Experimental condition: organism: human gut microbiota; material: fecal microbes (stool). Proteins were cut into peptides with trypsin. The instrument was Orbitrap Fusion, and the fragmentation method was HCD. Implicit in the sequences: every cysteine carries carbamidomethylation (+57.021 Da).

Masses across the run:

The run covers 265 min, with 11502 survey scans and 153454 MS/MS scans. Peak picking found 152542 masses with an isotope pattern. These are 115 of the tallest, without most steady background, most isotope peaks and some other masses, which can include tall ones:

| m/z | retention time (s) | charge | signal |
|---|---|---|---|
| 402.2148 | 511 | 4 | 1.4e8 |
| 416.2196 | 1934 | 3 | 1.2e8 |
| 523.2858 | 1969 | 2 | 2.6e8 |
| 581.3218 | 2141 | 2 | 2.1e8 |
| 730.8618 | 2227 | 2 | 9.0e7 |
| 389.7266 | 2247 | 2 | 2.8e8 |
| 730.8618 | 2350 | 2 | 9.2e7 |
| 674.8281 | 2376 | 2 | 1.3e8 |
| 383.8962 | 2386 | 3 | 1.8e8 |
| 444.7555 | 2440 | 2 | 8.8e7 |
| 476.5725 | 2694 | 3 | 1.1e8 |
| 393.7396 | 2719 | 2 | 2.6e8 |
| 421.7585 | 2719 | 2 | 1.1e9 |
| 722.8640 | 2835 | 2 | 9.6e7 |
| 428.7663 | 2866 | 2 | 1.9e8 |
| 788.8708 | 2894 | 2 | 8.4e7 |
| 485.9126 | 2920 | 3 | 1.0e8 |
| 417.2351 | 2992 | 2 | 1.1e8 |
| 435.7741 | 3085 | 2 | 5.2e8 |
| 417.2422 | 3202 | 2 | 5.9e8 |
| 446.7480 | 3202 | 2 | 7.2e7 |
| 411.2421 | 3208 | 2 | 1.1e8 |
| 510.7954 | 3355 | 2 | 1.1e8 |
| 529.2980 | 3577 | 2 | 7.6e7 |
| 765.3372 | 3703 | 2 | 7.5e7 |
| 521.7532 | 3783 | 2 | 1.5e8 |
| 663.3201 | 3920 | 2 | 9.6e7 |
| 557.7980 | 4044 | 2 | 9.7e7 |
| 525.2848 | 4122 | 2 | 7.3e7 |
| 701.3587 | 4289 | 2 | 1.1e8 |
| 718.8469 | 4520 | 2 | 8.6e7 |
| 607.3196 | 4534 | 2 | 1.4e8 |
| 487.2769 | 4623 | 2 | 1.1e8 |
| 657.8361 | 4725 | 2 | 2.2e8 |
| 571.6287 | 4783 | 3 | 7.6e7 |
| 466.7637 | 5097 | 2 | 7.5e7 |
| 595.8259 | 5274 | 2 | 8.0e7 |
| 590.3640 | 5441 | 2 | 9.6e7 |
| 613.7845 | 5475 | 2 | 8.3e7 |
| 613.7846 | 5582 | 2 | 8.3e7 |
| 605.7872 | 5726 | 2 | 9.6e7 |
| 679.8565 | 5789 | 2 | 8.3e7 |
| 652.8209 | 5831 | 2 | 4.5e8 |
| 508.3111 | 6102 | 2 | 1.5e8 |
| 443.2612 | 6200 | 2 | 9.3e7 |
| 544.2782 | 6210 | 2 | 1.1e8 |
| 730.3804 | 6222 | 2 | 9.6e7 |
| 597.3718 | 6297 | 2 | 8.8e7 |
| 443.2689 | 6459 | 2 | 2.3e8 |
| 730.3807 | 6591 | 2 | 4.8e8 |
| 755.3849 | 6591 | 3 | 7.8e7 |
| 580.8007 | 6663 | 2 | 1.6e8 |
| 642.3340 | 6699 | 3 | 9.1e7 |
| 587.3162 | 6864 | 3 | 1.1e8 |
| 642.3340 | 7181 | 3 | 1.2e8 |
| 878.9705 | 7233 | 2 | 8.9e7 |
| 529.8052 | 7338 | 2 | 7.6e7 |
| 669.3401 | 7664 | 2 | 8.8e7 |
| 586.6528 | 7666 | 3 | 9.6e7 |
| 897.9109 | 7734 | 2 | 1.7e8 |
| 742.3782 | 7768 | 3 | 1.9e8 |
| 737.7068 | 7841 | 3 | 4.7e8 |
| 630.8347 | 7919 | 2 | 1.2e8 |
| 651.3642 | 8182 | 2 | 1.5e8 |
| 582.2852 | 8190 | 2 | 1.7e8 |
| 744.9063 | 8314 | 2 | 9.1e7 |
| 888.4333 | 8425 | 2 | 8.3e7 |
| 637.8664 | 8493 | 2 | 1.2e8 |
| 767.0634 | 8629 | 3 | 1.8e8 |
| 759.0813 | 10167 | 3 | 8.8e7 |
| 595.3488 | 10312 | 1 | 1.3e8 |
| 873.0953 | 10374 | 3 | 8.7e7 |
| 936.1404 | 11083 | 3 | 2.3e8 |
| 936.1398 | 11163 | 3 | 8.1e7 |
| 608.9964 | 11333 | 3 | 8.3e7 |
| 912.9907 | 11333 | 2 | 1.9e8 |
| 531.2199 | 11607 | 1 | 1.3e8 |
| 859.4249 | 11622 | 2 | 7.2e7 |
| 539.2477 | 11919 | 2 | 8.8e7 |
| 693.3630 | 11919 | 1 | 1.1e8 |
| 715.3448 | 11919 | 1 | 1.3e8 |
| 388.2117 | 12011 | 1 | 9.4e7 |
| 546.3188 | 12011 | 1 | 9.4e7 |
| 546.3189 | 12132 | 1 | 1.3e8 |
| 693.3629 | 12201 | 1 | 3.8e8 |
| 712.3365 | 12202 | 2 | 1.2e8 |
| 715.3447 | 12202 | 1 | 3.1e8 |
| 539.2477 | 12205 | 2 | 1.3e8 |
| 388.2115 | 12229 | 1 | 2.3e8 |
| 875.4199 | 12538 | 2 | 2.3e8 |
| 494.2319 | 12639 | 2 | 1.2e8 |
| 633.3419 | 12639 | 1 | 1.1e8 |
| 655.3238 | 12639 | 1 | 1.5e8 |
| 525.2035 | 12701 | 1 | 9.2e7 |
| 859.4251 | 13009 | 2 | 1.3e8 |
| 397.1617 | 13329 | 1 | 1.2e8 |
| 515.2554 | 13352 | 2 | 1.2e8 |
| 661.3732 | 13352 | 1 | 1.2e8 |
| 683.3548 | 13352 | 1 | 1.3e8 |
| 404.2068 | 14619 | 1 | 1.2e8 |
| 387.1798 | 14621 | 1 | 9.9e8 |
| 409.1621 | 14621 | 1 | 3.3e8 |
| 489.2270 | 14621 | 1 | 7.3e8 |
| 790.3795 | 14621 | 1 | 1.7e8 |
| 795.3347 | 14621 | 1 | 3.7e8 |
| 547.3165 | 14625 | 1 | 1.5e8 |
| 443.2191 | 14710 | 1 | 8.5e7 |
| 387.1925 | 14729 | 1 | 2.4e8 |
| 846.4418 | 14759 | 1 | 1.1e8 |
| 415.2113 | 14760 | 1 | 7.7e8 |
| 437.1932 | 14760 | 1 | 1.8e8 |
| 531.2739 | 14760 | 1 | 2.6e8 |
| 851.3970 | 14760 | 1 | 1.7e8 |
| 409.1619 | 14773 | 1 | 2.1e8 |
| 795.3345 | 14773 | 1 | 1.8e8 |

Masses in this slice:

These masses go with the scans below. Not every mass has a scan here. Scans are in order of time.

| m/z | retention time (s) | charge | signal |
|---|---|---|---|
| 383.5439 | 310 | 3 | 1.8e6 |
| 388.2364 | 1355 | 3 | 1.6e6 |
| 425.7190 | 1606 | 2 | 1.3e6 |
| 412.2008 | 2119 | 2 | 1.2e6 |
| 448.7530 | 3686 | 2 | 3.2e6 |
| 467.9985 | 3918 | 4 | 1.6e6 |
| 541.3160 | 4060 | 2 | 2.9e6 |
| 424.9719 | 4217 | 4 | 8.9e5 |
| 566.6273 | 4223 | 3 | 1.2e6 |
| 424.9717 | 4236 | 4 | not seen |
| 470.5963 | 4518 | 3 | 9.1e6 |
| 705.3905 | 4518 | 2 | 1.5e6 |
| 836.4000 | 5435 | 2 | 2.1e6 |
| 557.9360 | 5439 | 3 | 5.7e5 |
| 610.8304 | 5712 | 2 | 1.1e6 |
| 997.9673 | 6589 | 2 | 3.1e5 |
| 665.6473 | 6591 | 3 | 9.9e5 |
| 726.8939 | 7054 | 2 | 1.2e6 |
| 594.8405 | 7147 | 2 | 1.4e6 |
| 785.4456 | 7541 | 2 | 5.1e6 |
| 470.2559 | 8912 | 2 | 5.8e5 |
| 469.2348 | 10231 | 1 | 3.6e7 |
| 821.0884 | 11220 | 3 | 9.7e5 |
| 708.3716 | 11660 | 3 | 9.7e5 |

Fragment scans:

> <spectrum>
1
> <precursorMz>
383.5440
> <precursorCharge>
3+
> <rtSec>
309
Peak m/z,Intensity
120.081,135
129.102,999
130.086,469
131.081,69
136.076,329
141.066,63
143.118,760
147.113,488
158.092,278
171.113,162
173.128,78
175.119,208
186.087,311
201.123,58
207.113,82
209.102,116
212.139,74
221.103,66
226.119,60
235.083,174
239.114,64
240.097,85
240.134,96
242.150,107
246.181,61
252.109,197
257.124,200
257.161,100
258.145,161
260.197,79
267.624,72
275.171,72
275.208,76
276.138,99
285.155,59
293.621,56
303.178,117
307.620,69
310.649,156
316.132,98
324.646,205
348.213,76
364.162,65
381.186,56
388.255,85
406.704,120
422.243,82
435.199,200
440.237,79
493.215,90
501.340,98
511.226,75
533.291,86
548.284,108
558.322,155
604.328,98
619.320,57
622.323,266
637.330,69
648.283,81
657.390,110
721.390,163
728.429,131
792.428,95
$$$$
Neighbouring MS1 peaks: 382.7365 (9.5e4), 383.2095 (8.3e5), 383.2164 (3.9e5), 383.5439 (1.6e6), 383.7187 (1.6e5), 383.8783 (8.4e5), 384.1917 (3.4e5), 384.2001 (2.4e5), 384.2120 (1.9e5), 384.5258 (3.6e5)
Top candidate: NHSATHLLQK (99%)
Annotation: 147.113 y1, 275.171 y2, 388.255 y3, 501.340 y4, 252.109 b2, 511.226 b5, 648.283 b6, 324.646 b6++, 381.186 b7++, 129.102 y1-H2O, 130.086 y1-NH3, 257.161 y2-H2O, 258.145 y2-NH3, 235.083 b2-NH3, 493.215 b5-H2O, 316.132 b6-NH3++

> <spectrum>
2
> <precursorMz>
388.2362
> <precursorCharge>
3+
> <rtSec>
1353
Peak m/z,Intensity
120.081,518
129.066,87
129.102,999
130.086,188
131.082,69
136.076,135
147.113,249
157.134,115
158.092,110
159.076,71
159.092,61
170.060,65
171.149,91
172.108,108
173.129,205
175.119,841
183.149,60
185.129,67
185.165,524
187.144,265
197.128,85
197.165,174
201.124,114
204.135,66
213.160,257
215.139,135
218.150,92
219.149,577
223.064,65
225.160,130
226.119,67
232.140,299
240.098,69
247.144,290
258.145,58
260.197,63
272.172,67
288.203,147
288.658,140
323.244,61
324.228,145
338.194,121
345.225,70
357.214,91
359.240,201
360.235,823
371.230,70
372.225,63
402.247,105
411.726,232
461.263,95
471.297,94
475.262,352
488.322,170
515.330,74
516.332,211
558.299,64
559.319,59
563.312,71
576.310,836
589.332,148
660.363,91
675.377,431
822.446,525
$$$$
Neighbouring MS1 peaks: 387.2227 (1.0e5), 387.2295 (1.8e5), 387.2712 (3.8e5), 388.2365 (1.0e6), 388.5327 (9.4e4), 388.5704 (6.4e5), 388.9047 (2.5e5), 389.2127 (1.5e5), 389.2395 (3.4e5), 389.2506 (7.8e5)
Top candidate: KLVFVTDKGR (99%)
Annotation: 175.119 y1, 232.140 y2, 360.235 y3, 475.262 y4, 576.310 y5, 288.658 y5++, 675.377 y6, 338.194 y6++, 822.446 y7, 411.726 y7++, 461.263 y8++, 488.322 b4, 158.092 y1-NH3, 172.108 y3-NH3++, 558.299 y5-H2O, 225.160 b2-NH3, 323.244 b3-H2O, 324.228 b3-NH3, 471.297 b4-NH3, 173.129 int. VT-CO, 185.165 int. LV-CO, 201.124 int. VT, 213.160 int. LV, 219.149 int. VF-CO, 247.144 int. VF, 120.081 imm(F)

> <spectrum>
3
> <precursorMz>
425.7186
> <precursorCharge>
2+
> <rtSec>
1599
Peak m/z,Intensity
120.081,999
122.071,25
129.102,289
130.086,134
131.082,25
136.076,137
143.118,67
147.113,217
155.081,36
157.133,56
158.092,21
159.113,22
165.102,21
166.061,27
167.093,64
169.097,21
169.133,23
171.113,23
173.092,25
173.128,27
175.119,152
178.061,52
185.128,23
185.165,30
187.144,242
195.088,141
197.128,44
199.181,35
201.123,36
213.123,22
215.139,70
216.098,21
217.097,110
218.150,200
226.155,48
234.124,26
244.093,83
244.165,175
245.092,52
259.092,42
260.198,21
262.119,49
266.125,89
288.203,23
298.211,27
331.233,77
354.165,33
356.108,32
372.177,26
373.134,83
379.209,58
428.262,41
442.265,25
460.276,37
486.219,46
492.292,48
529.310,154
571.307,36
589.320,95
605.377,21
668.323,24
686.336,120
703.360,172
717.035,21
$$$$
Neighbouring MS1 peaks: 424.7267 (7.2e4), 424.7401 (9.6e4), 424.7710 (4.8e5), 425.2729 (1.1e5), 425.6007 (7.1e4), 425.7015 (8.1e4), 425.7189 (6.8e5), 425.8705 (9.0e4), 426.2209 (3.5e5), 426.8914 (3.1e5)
Top candidate: FNEELAK (99%)
Annotation: 147.113 y1, 218.150 y2, 331.233 y3, 460.276 y4, 589.320 y5, 703.360 y6, 262.119 b2, 129.102 y1-H2O, 130.086 y1-NH3, 201.123 y2-NH3, 442.265 y4-H2O, 571.307 y5-H2O, 686.336 y6-NH3, 245.092 b2-NH3, 234.124 a2, 157.133 int. LA-CO, 185.128 int. LA, 216.098 int. NE-CO, 244.093 int. NE, 259.092 int. EE, 354.165 int. EEL-H2O, 372.177 int. EEL, 373.134 int. NEE, 486.219 int. NEEL, 120.081 imm(F)

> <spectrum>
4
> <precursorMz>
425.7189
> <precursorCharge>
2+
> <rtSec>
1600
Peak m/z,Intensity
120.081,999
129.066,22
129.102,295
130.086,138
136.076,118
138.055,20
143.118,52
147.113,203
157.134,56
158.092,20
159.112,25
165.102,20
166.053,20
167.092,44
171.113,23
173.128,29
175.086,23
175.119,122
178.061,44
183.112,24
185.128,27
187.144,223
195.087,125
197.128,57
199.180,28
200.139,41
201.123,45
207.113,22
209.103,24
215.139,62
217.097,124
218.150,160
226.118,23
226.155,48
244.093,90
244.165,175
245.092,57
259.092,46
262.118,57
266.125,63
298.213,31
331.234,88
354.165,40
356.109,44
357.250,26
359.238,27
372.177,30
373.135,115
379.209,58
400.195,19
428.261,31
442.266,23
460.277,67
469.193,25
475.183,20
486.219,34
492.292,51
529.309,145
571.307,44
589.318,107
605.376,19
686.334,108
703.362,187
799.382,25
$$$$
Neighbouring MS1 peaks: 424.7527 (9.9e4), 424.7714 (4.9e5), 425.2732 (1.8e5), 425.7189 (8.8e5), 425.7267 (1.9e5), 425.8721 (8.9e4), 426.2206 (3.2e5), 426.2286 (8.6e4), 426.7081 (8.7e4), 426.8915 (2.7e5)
Same precursor as scan 3 and at about the same time. The peaks in common include that scan's b2, y1, y2, y3, y4, y5 and y6.
Top candidate: FNEELAK (95%)
Annotation: 147.113 y1, 218.150 y2, 331.234 y3, 460.277 y4, 589.318 y5, 703.362 y6, 262.118 b2, 129.102 y1-H2O, 130.086 y1-NH3, 200.139 y2-H2O, 201.123 y2-NH3, 442.266 y4-H2O, 571.307 y5-H2O, 686.334 y6-NH3, 245.092 b2-NH3, 157.134 int. LA-CO, 185.128 int. LA, 244.093 int. NE, 259.092 int. EE, 354.165 int. EEL-H2O, 372.177 int. EEL, 373.135 int. NEE, 486.219 int. NEEL, 120.081 imm(F)

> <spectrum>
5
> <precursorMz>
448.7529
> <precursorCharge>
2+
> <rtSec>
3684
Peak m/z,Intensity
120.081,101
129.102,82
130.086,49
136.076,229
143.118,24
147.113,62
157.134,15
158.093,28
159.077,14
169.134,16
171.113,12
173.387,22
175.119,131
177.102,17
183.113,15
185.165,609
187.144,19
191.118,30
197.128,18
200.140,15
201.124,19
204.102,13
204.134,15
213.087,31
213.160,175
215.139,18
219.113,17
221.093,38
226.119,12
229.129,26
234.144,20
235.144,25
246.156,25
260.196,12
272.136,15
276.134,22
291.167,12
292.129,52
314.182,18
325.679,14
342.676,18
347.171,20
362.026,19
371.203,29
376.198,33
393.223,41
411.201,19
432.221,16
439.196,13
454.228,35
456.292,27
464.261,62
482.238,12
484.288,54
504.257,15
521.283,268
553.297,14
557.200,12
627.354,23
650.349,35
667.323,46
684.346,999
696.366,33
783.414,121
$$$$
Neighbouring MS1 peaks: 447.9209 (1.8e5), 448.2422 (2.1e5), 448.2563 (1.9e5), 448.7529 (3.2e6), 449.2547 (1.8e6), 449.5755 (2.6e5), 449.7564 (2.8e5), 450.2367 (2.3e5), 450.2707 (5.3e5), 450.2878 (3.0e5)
Top candidate: IVYGAFAR (99%)
Annotation: 175.119 y1, 246.156 y2, 393.223 y3, 464.261 y4, 521.283 y5, 684.346 y6, 342.676 y6++, 783.414 y7, 213.160 b2, 158.093 y1-NH3, 229.129 y2-NH3, 376.198 y3-NH3, 504.257 y5-NH3, 667.323 y6-NH3, 185.165 a2, 191.118 int. AF-CO, 219.113 int. AF, 221.093 int. YG, 276.134 int. GAF, 292.129 int. YGA, 347.171 int. GAFA, 439.196 int. YGAF, 120.081 imm(F), 136.076 imm(Y)

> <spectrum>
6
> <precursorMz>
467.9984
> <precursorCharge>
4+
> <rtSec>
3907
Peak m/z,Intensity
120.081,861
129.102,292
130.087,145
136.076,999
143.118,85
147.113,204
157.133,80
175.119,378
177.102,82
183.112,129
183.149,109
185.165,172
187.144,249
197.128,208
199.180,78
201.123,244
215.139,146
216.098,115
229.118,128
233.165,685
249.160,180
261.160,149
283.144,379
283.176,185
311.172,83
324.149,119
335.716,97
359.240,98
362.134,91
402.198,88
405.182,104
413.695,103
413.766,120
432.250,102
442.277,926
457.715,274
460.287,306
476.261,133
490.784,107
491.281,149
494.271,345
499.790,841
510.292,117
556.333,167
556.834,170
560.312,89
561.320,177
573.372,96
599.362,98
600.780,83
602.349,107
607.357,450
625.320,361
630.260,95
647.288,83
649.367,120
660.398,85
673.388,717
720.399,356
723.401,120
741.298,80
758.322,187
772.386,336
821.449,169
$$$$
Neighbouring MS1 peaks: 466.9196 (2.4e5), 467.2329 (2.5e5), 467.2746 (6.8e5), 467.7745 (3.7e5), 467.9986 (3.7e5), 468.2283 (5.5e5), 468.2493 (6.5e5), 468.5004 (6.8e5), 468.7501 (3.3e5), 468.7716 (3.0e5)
Top candidate: no confident match

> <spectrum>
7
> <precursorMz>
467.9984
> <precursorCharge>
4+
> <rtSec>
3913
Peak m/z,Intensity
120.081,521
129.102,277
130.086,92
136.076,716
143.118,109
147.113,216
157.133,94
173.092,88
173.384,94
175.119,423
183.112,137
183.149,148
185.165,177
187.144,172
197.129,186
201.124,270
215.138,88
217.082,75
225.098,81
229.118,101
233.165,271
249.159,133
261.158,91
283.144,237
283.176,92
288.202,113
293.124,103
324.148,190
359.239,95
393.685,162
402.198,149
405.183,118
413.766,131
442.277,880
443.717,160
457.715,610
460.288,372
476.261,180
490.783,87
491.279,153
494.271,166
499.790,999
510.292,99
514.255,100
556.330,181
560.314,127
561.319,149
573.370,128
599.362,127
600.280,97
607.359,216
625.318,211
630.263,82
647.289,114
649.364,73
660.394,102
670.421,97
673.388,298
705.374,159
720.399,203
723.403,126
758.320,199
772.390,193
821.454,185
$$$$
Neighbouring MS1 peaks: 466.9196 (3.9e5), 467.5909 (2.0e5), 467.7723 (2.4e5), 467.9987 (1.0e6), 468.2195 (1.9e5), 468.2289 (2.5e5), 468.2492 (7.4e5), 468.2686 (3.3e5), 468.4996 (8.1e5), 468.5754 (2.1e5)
Top candidate: no reliable match

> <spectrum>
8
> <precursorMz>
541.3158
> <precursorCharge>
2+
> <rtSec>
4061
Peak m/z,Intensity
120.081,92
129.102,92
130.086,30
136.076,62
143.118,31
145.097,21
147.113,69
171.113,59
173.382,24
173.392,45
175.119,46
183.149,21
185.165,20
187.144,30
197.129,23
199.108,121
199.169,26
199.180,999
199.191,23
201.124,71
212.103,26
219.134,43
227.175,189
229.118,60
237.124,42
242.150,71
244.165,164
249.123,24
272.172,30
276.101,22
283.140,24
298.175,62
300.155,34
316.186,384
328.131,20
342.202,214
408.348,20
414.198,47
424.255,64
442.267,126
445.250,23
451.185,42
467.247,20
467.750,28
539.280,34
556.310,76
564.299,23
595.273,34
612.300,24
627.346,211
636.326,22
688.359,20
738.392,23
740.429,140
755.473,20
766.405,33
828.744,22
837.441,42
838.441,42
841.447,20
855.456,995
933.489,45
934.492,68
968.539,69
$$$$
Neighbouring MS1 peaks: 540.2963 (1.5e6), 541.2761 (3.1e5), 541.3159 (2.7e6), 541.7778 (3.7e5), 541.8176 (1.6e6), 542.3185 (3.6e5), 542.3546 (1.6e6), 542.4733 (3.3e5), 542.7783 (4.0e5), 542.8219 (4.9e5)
Top candidate: LIDIANPTPK (99%)
Annotation: 147.113 y1, 244.165 y2, 442.267 y4, 556.310 y5, 627.346 y6, 740.429 y7, 855.456 y8, 968.539 y9, 227.175 b2, 342.202 b3, 129.102 y1-H2O, 130.086 y1-NH3, 424.255 y4-H2O, 539.280 y5-NH3, 837.441 y8-H2O, 199.180 a2, 171.113 int. PT-CO, 199.108 int. PT, 201.124 int. ID-CO, 212.103 int. NP, 229.118 int. ID, 283.140 int. ANP, 300.155 int. DIA, 414.198 int. DIAN, 838.441 y8-H2O M+1

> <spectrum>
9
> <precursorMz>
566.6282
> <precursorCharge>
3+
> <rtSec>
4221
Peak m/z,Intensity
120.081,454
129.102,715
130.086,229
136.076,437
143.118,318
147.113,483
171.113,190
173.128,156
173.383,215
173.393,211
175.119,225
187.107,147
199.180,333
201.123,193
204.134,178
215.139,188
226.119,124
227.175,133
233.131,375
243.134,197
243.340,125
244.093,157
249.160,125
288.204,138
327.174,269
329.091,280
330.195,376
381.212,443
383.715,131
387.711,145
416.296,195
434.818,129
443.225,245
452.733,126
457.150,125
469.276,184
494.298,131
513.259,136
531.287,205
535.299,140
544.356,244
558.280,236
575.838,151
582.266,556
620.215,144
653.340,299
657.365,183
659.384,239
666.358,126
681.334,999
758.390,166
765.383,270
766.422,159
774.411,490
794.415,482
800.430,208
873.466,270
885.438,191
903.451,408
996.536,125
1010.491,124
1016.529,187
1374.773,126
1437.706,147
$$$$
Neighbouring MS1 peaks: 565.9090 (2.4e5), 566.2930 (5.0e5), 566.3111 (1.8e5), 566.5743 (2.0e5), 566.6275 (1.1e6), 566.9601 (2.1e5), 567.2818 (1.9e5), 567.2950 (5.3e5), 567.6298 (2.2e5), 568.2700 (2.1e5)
Top candidate: YRDFVLEDDQIRK picked at isotope +1 (99%)
Annotation: 147.113 y1, 416.296 y3, 544.356 y4, 659.384 y5, 330.195 y5++, 774.411 y6, 387.711 y6++, 903.451 y7, 1016.529 y8, 582.266 b4, 681.334 b5, 794.415 b6, 129.102 y1-H2O, 130.086 y1-NH3, 885.438 y7-H2O, 443.225 y7-H2O++, 758.390 y12-H2O++, 653.340 a5, 766.422 a6, 215.139 int. LE-CO, 243.134 int. LE, 244.093 int. DQ, 120.081 imm(F), 136.076 imm(Y)

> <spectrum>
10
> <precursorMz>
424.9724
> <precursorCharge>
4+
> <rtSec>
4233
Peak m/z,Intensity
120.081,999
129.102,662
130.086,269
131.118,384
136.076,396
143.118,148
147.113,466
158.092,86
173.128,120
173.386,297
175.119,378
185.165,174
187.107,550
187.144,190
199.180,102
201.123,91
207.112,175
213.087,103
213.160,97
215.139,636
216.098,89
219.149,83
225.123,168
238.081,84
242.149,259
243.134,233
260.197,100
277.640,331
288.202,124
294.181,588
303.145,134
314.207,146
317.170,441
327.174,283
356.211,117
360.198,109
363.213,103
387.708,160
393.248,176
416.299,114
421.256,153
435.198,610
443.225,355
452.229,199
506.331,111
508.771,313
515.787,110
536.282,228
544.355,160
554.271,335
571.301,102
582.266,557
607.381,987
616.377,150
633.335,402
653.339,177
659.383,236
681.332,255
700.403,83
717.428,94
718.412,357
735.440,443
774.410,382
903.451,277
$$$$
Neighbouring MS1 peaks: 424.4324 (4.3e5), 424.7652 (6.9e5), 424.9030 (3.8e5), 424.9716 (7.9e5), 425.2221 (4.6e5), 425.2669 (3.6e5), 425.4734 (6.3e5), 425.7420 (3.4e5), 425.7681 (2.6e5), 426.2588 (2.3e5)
Top candidate: YRDFVLEDDQIRK (99%)
Annotation: 147.113 y1, 416.299 y3, 544.355 y4, 659.383 y5, 774.410 y6, 387.708 y6++, 903.451 y7, 452.229 y7++, 508.771 y8++, 435.198 b3, 582.266 b4, 681.332 b5, 129.102 y1-H2O, 130.086 y1-NH3, 443.225 y7-H2O++, 303.145 b2-NH3, 554.271 a4, 653.339 a5, 120.081 imm(F), 136.076 imm(Y)

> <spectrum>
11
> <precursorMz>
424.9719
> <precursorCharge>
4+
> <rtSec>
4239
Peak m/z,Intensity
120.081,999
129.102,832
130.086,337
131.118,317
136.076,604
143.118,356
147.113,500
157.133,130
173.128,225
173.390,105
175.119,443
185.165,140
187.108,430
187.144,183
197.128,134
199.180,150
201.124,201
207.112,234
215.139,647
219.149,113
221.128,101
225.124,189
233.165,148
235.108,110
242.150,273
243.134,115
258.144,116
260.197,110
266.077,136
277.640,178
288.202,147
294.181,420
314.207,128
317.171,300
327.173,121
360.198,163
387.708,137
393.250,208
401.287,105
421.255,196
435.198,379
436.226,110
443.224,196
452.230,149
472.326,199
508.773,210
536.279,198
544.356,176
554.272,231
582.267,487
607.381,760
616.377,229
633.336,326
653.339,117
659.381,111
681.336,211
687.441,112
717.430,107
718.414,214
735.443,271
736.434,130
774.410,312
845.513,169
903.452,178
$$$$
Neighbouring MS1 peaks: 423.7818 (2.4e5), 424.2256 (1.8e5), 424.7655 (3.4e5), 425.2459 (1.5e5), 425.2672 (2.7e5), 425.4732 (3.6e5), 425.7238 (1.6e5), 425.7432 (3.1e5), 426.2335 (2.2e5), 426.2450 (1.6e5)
The same precursor as scan 10 and at about the same time. Recurring here: scan 10's y1, y4, y5, y6, y6++, y7, y7++ and y8++.
Top candidate: YRDFVLEDDQIRK (98%)
Annotation: 147.113 y1, 544.356 y4, 659.381 y5, 774.410 y6, 387.708 y6++, 903.452 y7, 452.230 y7++, 508.773 y8++, 435.198 b3, 582.267 b4, 681.336 b5, 129.102 y1-H2O, 130.086 y1-NH3, 443.224 y7-H2O++, 554.272 a4, 653.339 a5, 120.081 imm(F), 136.076 imm(Y)

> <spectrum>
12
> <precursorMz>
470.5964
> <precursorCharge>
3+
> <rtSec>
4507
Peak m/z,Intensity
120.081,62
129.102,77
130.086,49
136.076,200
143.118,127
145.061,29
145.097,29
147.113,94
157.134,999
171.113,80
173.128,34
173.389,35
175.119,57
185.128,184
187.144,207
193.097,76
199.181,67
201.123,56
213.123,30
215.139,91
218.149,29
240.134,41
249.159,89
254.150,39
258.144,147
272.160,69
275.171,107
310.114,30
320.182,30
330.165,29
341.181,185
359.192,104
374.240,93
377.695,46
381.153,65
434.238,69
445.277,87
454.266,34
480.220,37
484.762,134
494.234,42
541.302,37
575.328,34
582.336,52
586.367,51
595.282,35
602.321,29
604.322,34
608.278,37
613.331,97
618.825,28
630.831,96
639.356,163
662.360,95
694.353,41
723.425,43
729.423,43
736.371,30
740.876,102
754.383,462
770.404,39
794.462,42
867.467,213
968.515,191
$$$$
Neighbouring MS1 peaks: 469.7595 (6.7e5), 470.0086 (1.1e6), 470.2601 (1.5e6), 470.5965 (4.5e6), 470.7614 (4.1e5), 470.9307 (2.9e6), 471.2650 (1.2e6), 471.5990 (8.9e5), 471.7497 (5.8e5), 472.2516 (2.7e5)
Top candidate: AISGLTIDGHAVGAK (99%)
Annotation: 147.113 y1, 218.149 y2, 275.171 y3, 374.240 y4, 445.277 y5, 582.336 y6, 639.356 y7, 320.182 y7++, 754.383 y8, 377.695 y8++, 867.467 y9, 434.238 y9++, 968.515 y10, 484.762 y10++, 541.302 y11++, 613.331 y13++, 185.128 b2, 272.160 b3, 129.102 y1-H2O, 130.086 y1-NH3, 201.123 y2-NH3, 258.144 y3-NH3, 736.371 y8-H2O, 604.322 y13-H2O++, 254.150 b3-H2O, 157.134 a2, 143.118 int. GL-CO, 145.061 int. SG, 171.113 int. GL, 187.144 int. LT-CO, 215.139 int. LT, 310.114 int. DGH, 330.165 int. TID, 359.192 int. SGLT, 381.153 int. DGHA

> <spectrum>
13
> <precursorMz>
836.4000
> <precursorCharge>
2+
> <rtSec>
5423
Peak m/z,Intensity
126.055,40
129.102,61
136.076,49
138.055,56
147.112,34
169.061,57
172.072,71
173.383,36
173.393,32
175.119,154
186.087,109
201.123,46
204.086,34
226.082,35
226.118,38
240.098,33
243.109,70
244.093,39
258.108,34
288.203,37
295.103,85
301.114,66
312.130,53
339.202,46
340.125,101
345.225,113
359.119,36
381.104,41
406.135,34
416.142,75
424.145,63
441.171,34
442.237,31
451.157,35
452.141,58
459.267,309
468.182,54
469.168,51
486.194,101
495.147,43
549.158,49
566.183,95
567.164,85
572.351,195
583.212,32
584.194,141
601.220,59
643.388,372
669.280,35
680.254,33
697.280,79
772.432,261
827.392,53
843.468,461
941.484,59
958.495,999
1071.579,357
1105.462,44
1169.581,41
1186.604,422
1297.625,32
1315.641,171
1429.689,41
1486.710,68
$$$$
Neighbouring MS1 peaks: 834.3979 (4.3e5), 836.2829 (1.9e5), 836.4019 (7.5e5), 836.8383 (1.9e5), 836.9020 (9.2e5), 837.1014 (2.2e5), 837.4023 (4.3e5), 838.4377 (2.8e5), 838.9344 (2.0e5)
Top candidate: ANGNEDIDAEAINGIR (99%)
Annotation: 175.119 y1, 288.203 y2, 345.225 y3, 459.267 y4, 572.351 y5, 643.388 y6, 772.432 y7, 843.468 y8, 958.495 y9, 1071.579 y10, 1186.604 y11, 1315.641 y12, 1429.689 y13, 1486.710 y14, 186.087 b2, 243.109 b3, 486.194 b5, 601.220 b6, 442.237 y4-NH3, 1169.581 y11-NH3, 169.061 b2-NH3, 226.082 b3-NH3, 340.125 b4-NH3, 468.182 b5-H2O, 469.168 b5-NH3, 583.212 b6-H2O, 584.194 b6-NH3, 697.280 b7-NH3, 827.392 precursor-H2O++, 172.072 int. NG, 244.093 int. NE, 301.114 int. GNE, 359.119 int. NED, 416.142 int. GNED

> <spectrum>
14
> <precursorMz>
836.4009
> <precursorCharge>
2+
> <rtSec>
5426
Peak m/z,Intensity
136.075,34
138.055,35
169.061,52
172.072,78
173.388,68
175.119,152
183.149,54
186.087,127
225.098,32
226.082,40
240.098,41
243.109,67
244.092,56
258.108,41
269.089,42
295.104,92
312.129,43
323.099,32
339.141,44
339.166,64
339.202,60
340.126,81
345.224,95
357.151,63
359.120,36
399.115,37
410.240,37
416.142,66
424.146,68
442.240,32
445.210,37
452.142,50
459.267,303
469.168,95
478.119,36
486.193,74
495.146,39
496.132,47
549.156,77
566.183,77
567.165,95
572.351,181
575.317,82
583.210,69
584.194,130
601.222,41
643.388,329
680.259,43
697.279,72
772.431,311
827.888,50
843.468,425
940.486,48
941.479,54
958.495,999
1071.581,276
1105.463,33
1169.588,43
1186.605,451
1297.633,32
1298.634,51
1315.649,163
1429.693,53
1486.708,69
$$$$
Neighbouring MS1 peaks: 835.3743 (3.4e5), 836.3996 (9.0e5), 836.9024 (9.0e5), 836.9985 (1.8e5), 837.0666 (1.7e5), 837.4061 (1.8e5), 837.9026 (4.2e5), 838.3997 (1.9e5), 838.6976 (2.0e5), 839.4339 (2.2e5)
The same precursor as scan 13 and at about the same time. Recurring here: that scan's y7, y8, y9, y10, y11, y12, y13 and y14.
Top candidate: ANGNEDIDAEAINGIR (99%)
Annotation: 175.119 y1, 345.224 y3, 459.267 y4, 572.351 y5, 643.388 y6, 772.431 y7, 843.468 y8, 958.495 y9, 1071.581 y10, 1186.605 y11, 1315.649 y12, 1429.693 y13, 1486.708 y14, 186.087 b2, 243.109 b3, 357.151 b4, 486.193 b5, 601.222 b6, 442.240 y4-NH3, 940.486 y9-H2O, 1169.588 y11-NH3, 1297.633 y12-H2O, 169.061 b2-NH3, 225.098 b3-H2O, 226.082 b3-NH3, 339.141 b4-H2O, 340.126 b4-NH3, 469.168 b5-NH3, 583.210 b6-H2O, 584.194 b6-NH3, 697.279 b7-NH3, 827.888 precursor-NH3++, 172.072 int. NG, 244.092 int. NE, 359.120 int. NED, 416.142 int. GNED, 1298.634 y12-H2O M+1

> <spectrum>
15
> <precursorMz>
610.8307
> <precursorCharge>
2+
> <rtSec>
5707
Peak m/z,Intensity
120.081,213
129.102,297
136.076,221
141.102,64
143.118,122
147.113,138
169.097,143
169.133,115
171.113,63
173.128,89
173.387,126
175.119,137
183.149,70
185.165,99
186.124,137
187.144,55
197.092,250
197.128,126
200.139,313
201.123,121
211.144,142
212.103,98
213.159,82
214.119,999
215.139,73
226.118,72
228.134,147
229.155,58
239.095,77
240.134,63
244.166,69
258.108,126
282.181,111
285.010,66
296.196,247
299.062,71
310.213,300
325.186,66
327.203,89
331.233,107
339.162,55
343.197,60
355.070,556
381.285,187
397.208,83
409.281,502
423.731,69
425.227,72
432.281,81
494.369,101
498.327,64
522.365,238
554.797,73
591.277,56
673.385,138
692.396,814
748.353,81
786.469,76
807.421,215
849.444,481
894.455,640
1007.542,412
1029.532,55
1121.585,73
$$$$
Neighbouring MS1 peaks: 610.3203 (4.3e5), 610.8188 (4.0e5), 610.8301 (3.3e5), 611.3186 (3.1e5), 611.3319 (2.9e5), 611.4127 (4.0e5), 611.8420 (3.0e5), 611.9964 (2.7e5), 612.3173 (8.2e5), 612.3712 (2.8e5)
Top candidate: VNISDPYTALK (99%)
Annotation: 147.113 y1, 331.233 y3, 432.281 y4, 692.396 y6, 807.421 y7, 894.455 y8, 1007.542 y9, 1121.585 y10, 214.119 b2, 327.203 b3, 129.102 y1-H2O, 197.092 b2-NH3, 397.208 b4-NH3, 186.124 a2, 136.076 imm(Y)

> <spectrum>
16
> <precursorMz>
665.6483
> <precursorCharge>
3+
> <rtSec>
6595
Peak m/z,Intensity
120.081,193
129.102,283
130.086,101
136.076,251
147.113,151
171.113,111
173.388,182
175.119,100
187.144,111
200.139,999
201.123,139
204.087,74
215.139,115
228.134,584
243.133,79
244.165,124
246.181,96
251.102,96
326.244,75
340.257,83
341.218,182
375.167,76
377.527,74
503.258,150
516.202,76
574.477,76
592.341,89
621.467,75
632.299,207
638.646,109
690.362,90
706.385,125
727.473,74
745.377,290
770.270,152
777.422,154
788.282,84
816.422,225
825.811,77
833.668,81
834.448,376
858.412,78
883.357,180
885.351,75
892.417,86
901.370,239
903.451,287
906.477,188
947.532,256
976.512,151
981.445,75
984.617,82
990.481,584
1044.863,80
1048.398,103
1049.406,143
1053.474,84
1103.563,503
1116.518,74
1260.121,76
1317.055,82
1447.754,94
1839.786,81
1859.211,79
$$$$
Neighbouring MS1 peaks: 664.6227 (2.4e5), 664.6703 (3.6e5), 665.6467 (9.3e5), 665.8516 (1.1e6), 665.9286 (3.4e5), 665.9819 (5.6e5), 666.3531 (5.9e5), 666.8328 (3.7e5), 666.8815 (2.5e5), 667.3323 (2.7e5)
Top candidate: EYGHEGDLM[Oxidation]LGANAAGFVK (99%)
Annotation: 147.113 y1, 246.181 y2, 592.341 y6, 706.385 y7, 777.422 y8, 834.448 y9, 947.532 y10, 690.362 y14++, 788.282 b7, 901.370 b8, 1048.398 b9, 129.102 y1-H2O, 130.086 y1-NH3, 770.270 b7-H2O, 883.357 b8-H2O, 120.081 imm(F), 136.076 imm(Y)

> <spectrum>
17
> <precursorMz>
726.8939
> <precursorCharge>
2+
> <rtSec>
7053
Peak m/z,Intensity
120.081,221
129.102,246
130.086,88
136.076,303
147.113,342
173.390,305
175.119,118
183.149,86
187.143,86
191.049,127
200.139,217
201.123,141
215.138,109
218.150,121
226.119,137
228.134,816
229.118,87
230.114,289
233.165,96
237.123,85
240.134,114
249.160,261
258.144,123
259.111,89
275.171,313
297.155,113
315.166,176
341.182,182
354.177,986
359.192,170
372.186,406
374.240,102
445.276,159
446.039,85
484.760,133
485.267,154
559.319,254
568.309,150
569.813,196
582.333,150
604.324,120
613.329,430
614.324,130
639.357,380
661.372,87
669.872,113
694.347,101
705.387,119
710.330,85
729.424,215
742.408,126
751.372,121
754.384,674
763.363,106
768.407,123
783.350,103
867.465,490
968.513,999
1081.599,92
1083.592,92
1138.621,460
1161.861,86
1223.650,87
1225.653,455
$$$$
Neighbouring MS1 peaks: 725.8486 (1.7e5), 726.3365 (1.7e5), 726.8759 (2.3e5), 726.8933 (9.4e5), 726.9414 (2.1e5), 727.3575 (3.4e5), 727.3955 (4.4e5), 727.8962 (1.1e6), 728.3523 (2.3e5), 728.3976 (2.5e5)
Against scan 12, the neutral mass is about 43.01 Da heavier. Shared peaks include scan 12's y5, y6, y7, y8, y9, y10, y10++ and y13++. Shifted by that mass: scan 12's b2 to 228.134, b3 to 315.166.
Top candidate: [Carbamyl]-AISGLTIDGHAVGAK (90%)
Annotation: 147.113 y1, 218.150 y2, 275.171 y3, 374.240 y4, 445.276 y5, 582.333 y6, 639.357 y7, 754.384 y8, 867.465 y9, 968.513 y10, 484.760 y10++, 1081.599 y11, 1138.621 y12, 569.813 y12++, 1225.653 y13, 613.329 y13++, 669.872 y14++, 228.134 b2, 315.166 b3, 372.186 b4, 485.267 b5, 129.102 y1-H2O, 130.086 y1-NH3, 201.123 y2-NH3, 258.144 y3-NH3, 604.324 y13-H2O++, 297.155 b3-H2O, 354.177 b4-H2O, 568.309 b6-H2O, 200.139 a2, 187.143 int. LT-CO, 215.138 int. LT, 229.118 int. ID, 359.192 int. SGLT

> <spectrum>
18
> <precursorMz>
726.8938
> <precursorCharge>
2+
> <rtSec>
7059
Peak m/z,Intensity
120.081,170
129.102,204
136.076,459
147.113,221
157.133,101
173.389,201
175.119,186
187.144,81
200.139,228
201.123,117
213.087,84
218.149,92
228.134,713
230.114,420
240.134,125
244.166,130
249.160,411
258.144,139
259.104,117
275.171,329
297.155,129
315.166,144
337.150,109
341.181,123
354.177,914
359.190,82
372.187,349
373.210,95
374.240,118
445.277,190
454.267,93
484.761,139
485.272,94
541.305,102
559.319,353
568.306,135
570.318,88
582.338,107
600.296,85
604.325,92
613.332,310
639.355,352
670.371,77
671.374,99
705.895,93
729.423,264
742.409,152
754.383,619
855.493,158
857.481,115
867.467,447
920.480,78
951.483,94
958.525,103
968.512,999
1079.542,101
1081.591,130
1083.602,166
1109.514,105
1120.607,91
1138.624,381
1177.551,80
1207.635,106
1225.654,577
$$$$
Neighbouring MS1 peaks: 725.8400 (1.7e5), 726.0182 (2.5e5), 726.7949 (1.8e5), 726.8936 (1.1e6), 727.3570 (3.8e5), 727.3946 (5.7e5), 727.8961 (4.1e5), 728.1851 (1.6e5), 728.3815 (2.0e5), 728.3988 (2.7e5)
Same precursor as scan 17 and at about the same time. Shared peaks include that scan's y8, y9, y10, y10++, y11, y12, y13 and y13++.
Top candidate: [Carbamyl]-AISGLTIDGHAVGAK (85%); or something unlisted (15%)
Annotation: 147.113 y1, 218.149 y2, 275.171 y3, 374.240 y4, 445.277 y5, 582.338 y6, 639.355 y7, 754.383 y8, 867.467 y9, 968.512 y10, 484.761 y10++, 1081.591 y11, 541.305 y11++, 1138.624 y12, 1225.654 y13, 613.332 y13++, 228.134 b2, 315.166 b3, 372.187 b4, 485.272 b5, 1079.542 b11, 129.102 y1-H2O, 201.123 y2-NH3, 258.144 y3-NH3, 951.483 y10-NH3, 1120.607 y12-H2O, 1207.635 y13-H2O, 604.325 y13-H2O++, 297.155 b3-H2O, 354.177 b4-H2O, 568.306 b6-H2O, 200.139 a2, 359.190 int. SGLT

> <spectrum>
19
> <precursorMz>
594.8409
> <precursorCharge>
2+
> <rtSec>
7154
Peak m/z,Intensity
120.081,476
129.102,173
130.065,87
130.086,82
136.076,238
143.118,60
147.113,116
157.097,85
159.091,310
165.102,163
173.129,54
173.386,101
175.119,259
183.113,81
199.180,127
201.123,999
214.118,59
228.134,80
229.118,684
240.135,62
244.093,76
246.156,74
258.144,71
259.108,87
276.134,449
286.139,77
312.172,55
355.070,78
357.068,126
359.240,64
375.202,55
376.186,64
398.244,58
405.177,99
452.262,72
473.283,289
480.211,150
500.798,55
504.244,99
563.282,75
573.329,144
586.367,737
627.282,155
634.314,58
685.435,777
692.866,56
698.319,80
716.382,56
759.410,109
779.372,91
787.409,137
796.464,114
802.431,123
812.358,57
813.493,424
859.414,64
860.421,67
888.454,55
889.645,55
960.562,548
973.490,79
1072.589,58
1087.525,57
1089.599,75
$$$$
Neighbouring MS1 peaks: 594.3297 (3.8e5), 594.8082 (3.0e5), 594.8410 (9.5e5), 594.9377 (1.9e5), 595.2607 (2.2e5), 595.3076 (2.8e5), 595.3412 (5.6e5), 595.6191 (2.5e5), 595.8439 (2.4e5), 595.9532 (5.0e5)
Top candidate: VEFQVINIAR (99%)
Annotation: 175.119 y1, 246.156 y2, 359.240 y3, 473.283 y4, 586.367 y5, 685.435 y6, 813.493 y7, 960.562 y8, 1089.599 y9, 229.118 b2, 376.186 b3, 504.244 b4, 796.464 y7-NH3, 201.123 a2, 228.134 int. QV, 276.134 int. FQ, 375.202 int. FQV, 405.177 int. EFQ, 120.081 imm(F)

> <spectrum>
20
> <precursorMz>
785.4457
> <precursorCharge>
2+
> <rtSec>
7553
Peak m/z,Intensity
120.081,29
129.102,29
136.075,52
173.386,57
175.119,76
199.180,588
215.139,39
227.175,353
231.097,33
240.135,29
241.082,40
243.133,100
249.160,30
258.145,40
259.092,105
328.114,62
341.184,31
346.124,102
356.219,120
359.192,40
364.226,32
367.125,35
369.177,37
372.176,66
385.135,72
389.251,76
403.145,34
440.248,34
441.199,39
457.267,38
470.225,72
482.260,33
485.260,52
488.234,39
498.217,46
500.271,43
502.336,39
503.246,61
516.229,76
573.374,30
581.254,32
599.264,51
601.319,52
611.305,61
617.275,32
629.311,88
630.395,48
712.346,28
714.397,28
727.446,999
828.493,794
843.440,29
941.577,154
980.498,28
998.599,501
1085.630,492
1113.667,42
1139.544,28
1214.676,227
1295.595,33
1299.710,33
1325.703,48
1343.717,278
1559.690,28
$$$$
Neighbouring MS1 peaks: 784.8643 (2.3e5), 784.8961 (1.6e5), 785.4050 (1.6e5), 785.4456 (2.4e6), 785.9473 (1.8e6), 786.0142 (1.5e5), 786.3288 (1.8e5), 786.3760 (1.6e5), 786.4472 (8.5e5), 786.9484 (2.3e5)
Top candidate: ELLDTVTAPQKNLK (50%); or something unlisted (50%)
Annotation: 502.336 y4, 630.395 y5, 727.446 y6, 998.599 y9, 1214.676 y11, 243.133 b2, 356.219 b3, 843.440 b8, 129.102 y1-H2O, 215.139 a2

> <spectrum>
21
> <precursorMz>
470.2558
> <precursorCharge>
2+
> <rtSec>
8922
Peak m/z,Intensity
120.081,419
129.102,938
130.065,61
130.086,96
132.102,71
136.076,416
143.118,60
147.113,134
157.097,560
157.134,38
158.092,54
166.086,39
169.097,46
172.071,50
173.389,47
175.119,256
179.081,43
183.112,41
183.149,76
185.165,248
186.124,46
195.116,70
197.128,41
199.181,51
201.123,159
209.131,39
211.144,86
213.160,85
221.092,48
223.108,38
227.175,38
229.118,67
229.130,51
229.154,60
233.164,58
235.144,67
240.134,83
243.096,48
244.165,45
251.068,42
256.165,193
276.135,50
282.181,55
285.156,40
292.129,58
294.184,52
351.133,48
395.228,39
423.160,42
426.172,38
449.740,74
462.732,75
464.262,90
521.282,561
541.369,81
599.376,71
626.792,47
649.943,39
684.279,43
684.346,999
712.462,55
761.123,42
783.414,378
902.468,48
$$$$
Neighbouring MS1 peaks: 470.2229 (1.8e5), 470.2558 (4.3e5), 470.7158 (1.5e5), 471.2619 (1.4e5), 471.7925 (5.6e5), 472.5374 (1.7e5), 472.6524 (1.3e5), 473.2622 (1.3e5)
Compared with scan 5, the neutral mass is about 43.01 Da heavier. The peaks in common include that scan's y1, y4, y5, y6 and y7. Shifted by that mass: scan 5's b2 to 256.165.
Top candidate: [Carbamyl]-IVYGAFAR (90%)
Annotation: 175.119 y1, 464.262 y4, 521.282 y5, 684.346 y6, 783.414 y7, 157.097 b1, 256.165 b2, 158.092 y1-NH3, 229.130 y2-NH3, 129.102 a1, 221.092 int. YG, 276.135 int. GAF, 292.129 int. YGA, 120.081 imm(F), 136.076 imm(Y)

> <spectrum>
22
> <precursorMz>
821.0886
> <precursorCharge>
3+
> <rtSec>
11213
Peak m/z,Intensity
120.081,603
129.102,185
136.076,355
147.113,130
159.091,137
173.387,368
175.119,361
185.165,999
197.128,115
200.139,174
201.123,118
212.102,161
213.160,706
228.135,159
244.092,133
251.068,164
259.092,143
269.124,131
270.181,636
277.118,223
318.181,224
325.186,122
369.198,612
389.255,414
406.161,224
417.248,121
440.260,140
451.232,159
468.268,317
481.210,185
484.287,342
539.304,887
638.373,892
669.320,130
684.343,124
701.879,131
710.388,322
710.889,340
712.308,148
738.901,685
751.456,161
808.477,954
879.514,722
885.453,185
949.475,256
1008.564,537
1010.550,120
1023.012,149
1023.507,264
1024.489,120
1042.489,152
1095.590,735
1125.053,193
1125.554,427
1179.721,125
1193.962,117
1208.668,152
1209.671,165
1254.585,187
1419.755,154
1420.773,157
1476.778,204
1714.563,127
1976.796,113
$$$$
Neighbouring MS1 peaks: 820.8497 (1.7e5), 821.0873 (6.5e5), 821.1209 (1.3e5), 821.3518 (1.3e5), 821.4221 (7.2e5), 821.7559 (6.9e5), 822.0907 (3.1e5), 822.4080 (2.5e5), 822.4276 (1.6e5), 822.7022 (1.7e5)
Top candidate: VLGFFEEYGPNLSEAGIVAVGHR (99%)
Annotation: 175.119 y1, 369.198 y3, 468.268 y4, 539.304 y5, 638.373 y6, 751.456 y7, 808.477 y8, 879.514 y9, 440.260 y9++, 1008.564 y10, 1095.590 y11, 1208.668 y12, 1419.755 y14, 710.388 y14++, 1476.778 y15, 738.901 y15++, 949.475 y18++, 1023.012 y19++, 1125.053 y21++, 213.160 b2, 270.181 b3, 417.248 b4, 1042.489 b9, 701.879 y14-NH3++, 1024.489 b9-H2O, 185.165 a2, 389.255 a4, 200.139 int. NL-CO, 201.123 int. LS, 212.102 int. PN, 228.135 int. NL, 259.092 int. EE, 269.124 int. GPN, 277.118 int. FE, 318.181 int. LGF, 325.186 int. PNL, 406.161 int. FEE, 481.210 int. GFFE, 120.081 imm(F), 136.076 imm(Y), 710.889 y14++ M+1, 1023.507 y19++ M+1, 1125.554 y21++ M+1, 1209.671 y12 M+1

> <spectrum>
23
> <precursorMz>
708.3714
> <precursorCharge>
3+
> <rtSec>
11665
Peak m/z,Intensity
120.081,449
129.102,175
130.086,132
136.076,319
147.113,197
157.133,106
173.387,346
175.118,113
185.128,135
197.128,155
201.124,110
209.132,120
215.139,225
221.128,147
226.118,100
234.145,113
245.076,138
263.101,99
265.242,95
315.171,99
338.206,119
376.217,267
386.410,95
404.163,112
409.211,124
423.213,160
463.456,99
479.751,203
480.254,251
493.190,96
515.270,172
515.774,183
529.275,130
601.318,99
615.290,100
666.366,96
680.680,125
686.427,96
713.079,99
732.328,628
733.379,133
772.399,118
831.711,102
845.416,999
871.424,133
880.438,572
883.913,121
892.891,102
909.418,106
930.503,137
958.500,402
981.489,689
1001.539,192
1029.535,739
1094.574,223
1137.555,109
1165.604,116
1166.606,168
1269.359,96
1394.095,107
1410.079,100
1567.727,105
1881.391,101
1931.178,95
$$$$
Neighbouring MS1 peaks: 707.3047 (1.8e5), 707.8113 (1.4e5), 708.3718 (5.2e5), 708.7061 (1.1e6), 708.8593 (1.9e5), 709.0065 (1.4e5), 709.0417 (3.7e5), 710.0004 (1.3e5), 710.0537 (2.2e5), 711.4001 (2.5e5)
Top candidate: YRPEADILAITFDELTQK (99%)
Annotation: 147.113 y1, 376.217 y3, 733.379 y6, 880.438 y7, 981.489 y8, 1094.574 y9, 1165.604 y10, 732.328 b6, 845.416 b7, 423.213 b7++, 958.500 b8, 479.751 b8++, 1029.535 b9, 515.270 b9++, 129.102 y1-H2O, 130.086 y1-NH3, 601.318 y5-NH3, 930.503 a8, 1001.539 a9, 157.133 int. LA-CO, 185.128 int. LA, 197.128 int. IT-H2O, 215.139 int. IT, 245.076 int. DE, 263.101 int. FD, 493.190 int. TFDE, 120.081 imm(F), 136.076 imm(Y), 515.774 b9++ M+1, 1166.606 y10 M+1

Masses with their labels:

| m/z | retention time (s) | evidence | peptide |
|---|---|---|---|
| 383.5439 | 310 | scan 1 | NHSATHLLQK |
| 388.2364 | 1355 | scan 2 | KLVFVTDKGR |
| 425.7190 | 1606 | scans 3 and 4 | FNEELAK |
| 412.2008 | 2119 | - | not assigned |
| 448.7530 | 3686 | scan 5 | IVYGAFAR |
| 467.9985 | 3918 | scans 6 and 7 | not assigned |
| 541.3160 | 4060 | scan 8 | LIDIANPTPK |
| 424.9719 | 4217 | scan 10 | YRDFVLEDDQIRK |
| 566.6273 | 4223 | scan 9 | YRDFVLEDDQIRK picked at isotope +1 |
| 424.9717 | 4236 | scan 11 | YRDFVLEDDQIRK |
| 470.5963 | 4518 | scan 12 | AISGLTIDGHAVGAK |
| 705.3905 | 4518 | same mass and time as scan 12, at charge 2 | AISGLTIDGHAVGAK |
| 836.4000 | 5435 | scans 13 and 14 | ANGNEDIDAEAINGIR |
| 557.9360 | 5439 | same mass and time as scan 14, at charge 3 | ANGNEDIDAEAINGIR |
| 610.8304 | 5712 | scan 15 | VNISDPYTALK |
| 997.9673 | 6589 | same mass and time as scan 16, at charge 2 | EYGHEGDLM[Oxidation]LGANAAGFVK |
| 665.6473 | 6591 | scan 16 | EYGHEGDLM[Oxidation]LGANAAGFVK |
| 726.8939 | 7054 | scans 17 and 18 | [Carbamyl]-AISGLTIDGHAVGAK |
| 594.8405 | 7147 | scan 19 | VEFQVINIAR |
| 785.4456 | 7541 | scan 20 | ELLDTVTAPQKNLK (only a guess) |
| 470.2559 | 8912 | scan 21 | [Carbamyl]-IVYGAFAR |
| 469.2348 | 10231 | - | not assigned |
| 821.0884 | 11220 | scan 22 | VLGFFEEYGPNLSEAGIVAVGHR |
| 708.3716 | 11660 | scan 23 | YRPEADILAITFDELTQK |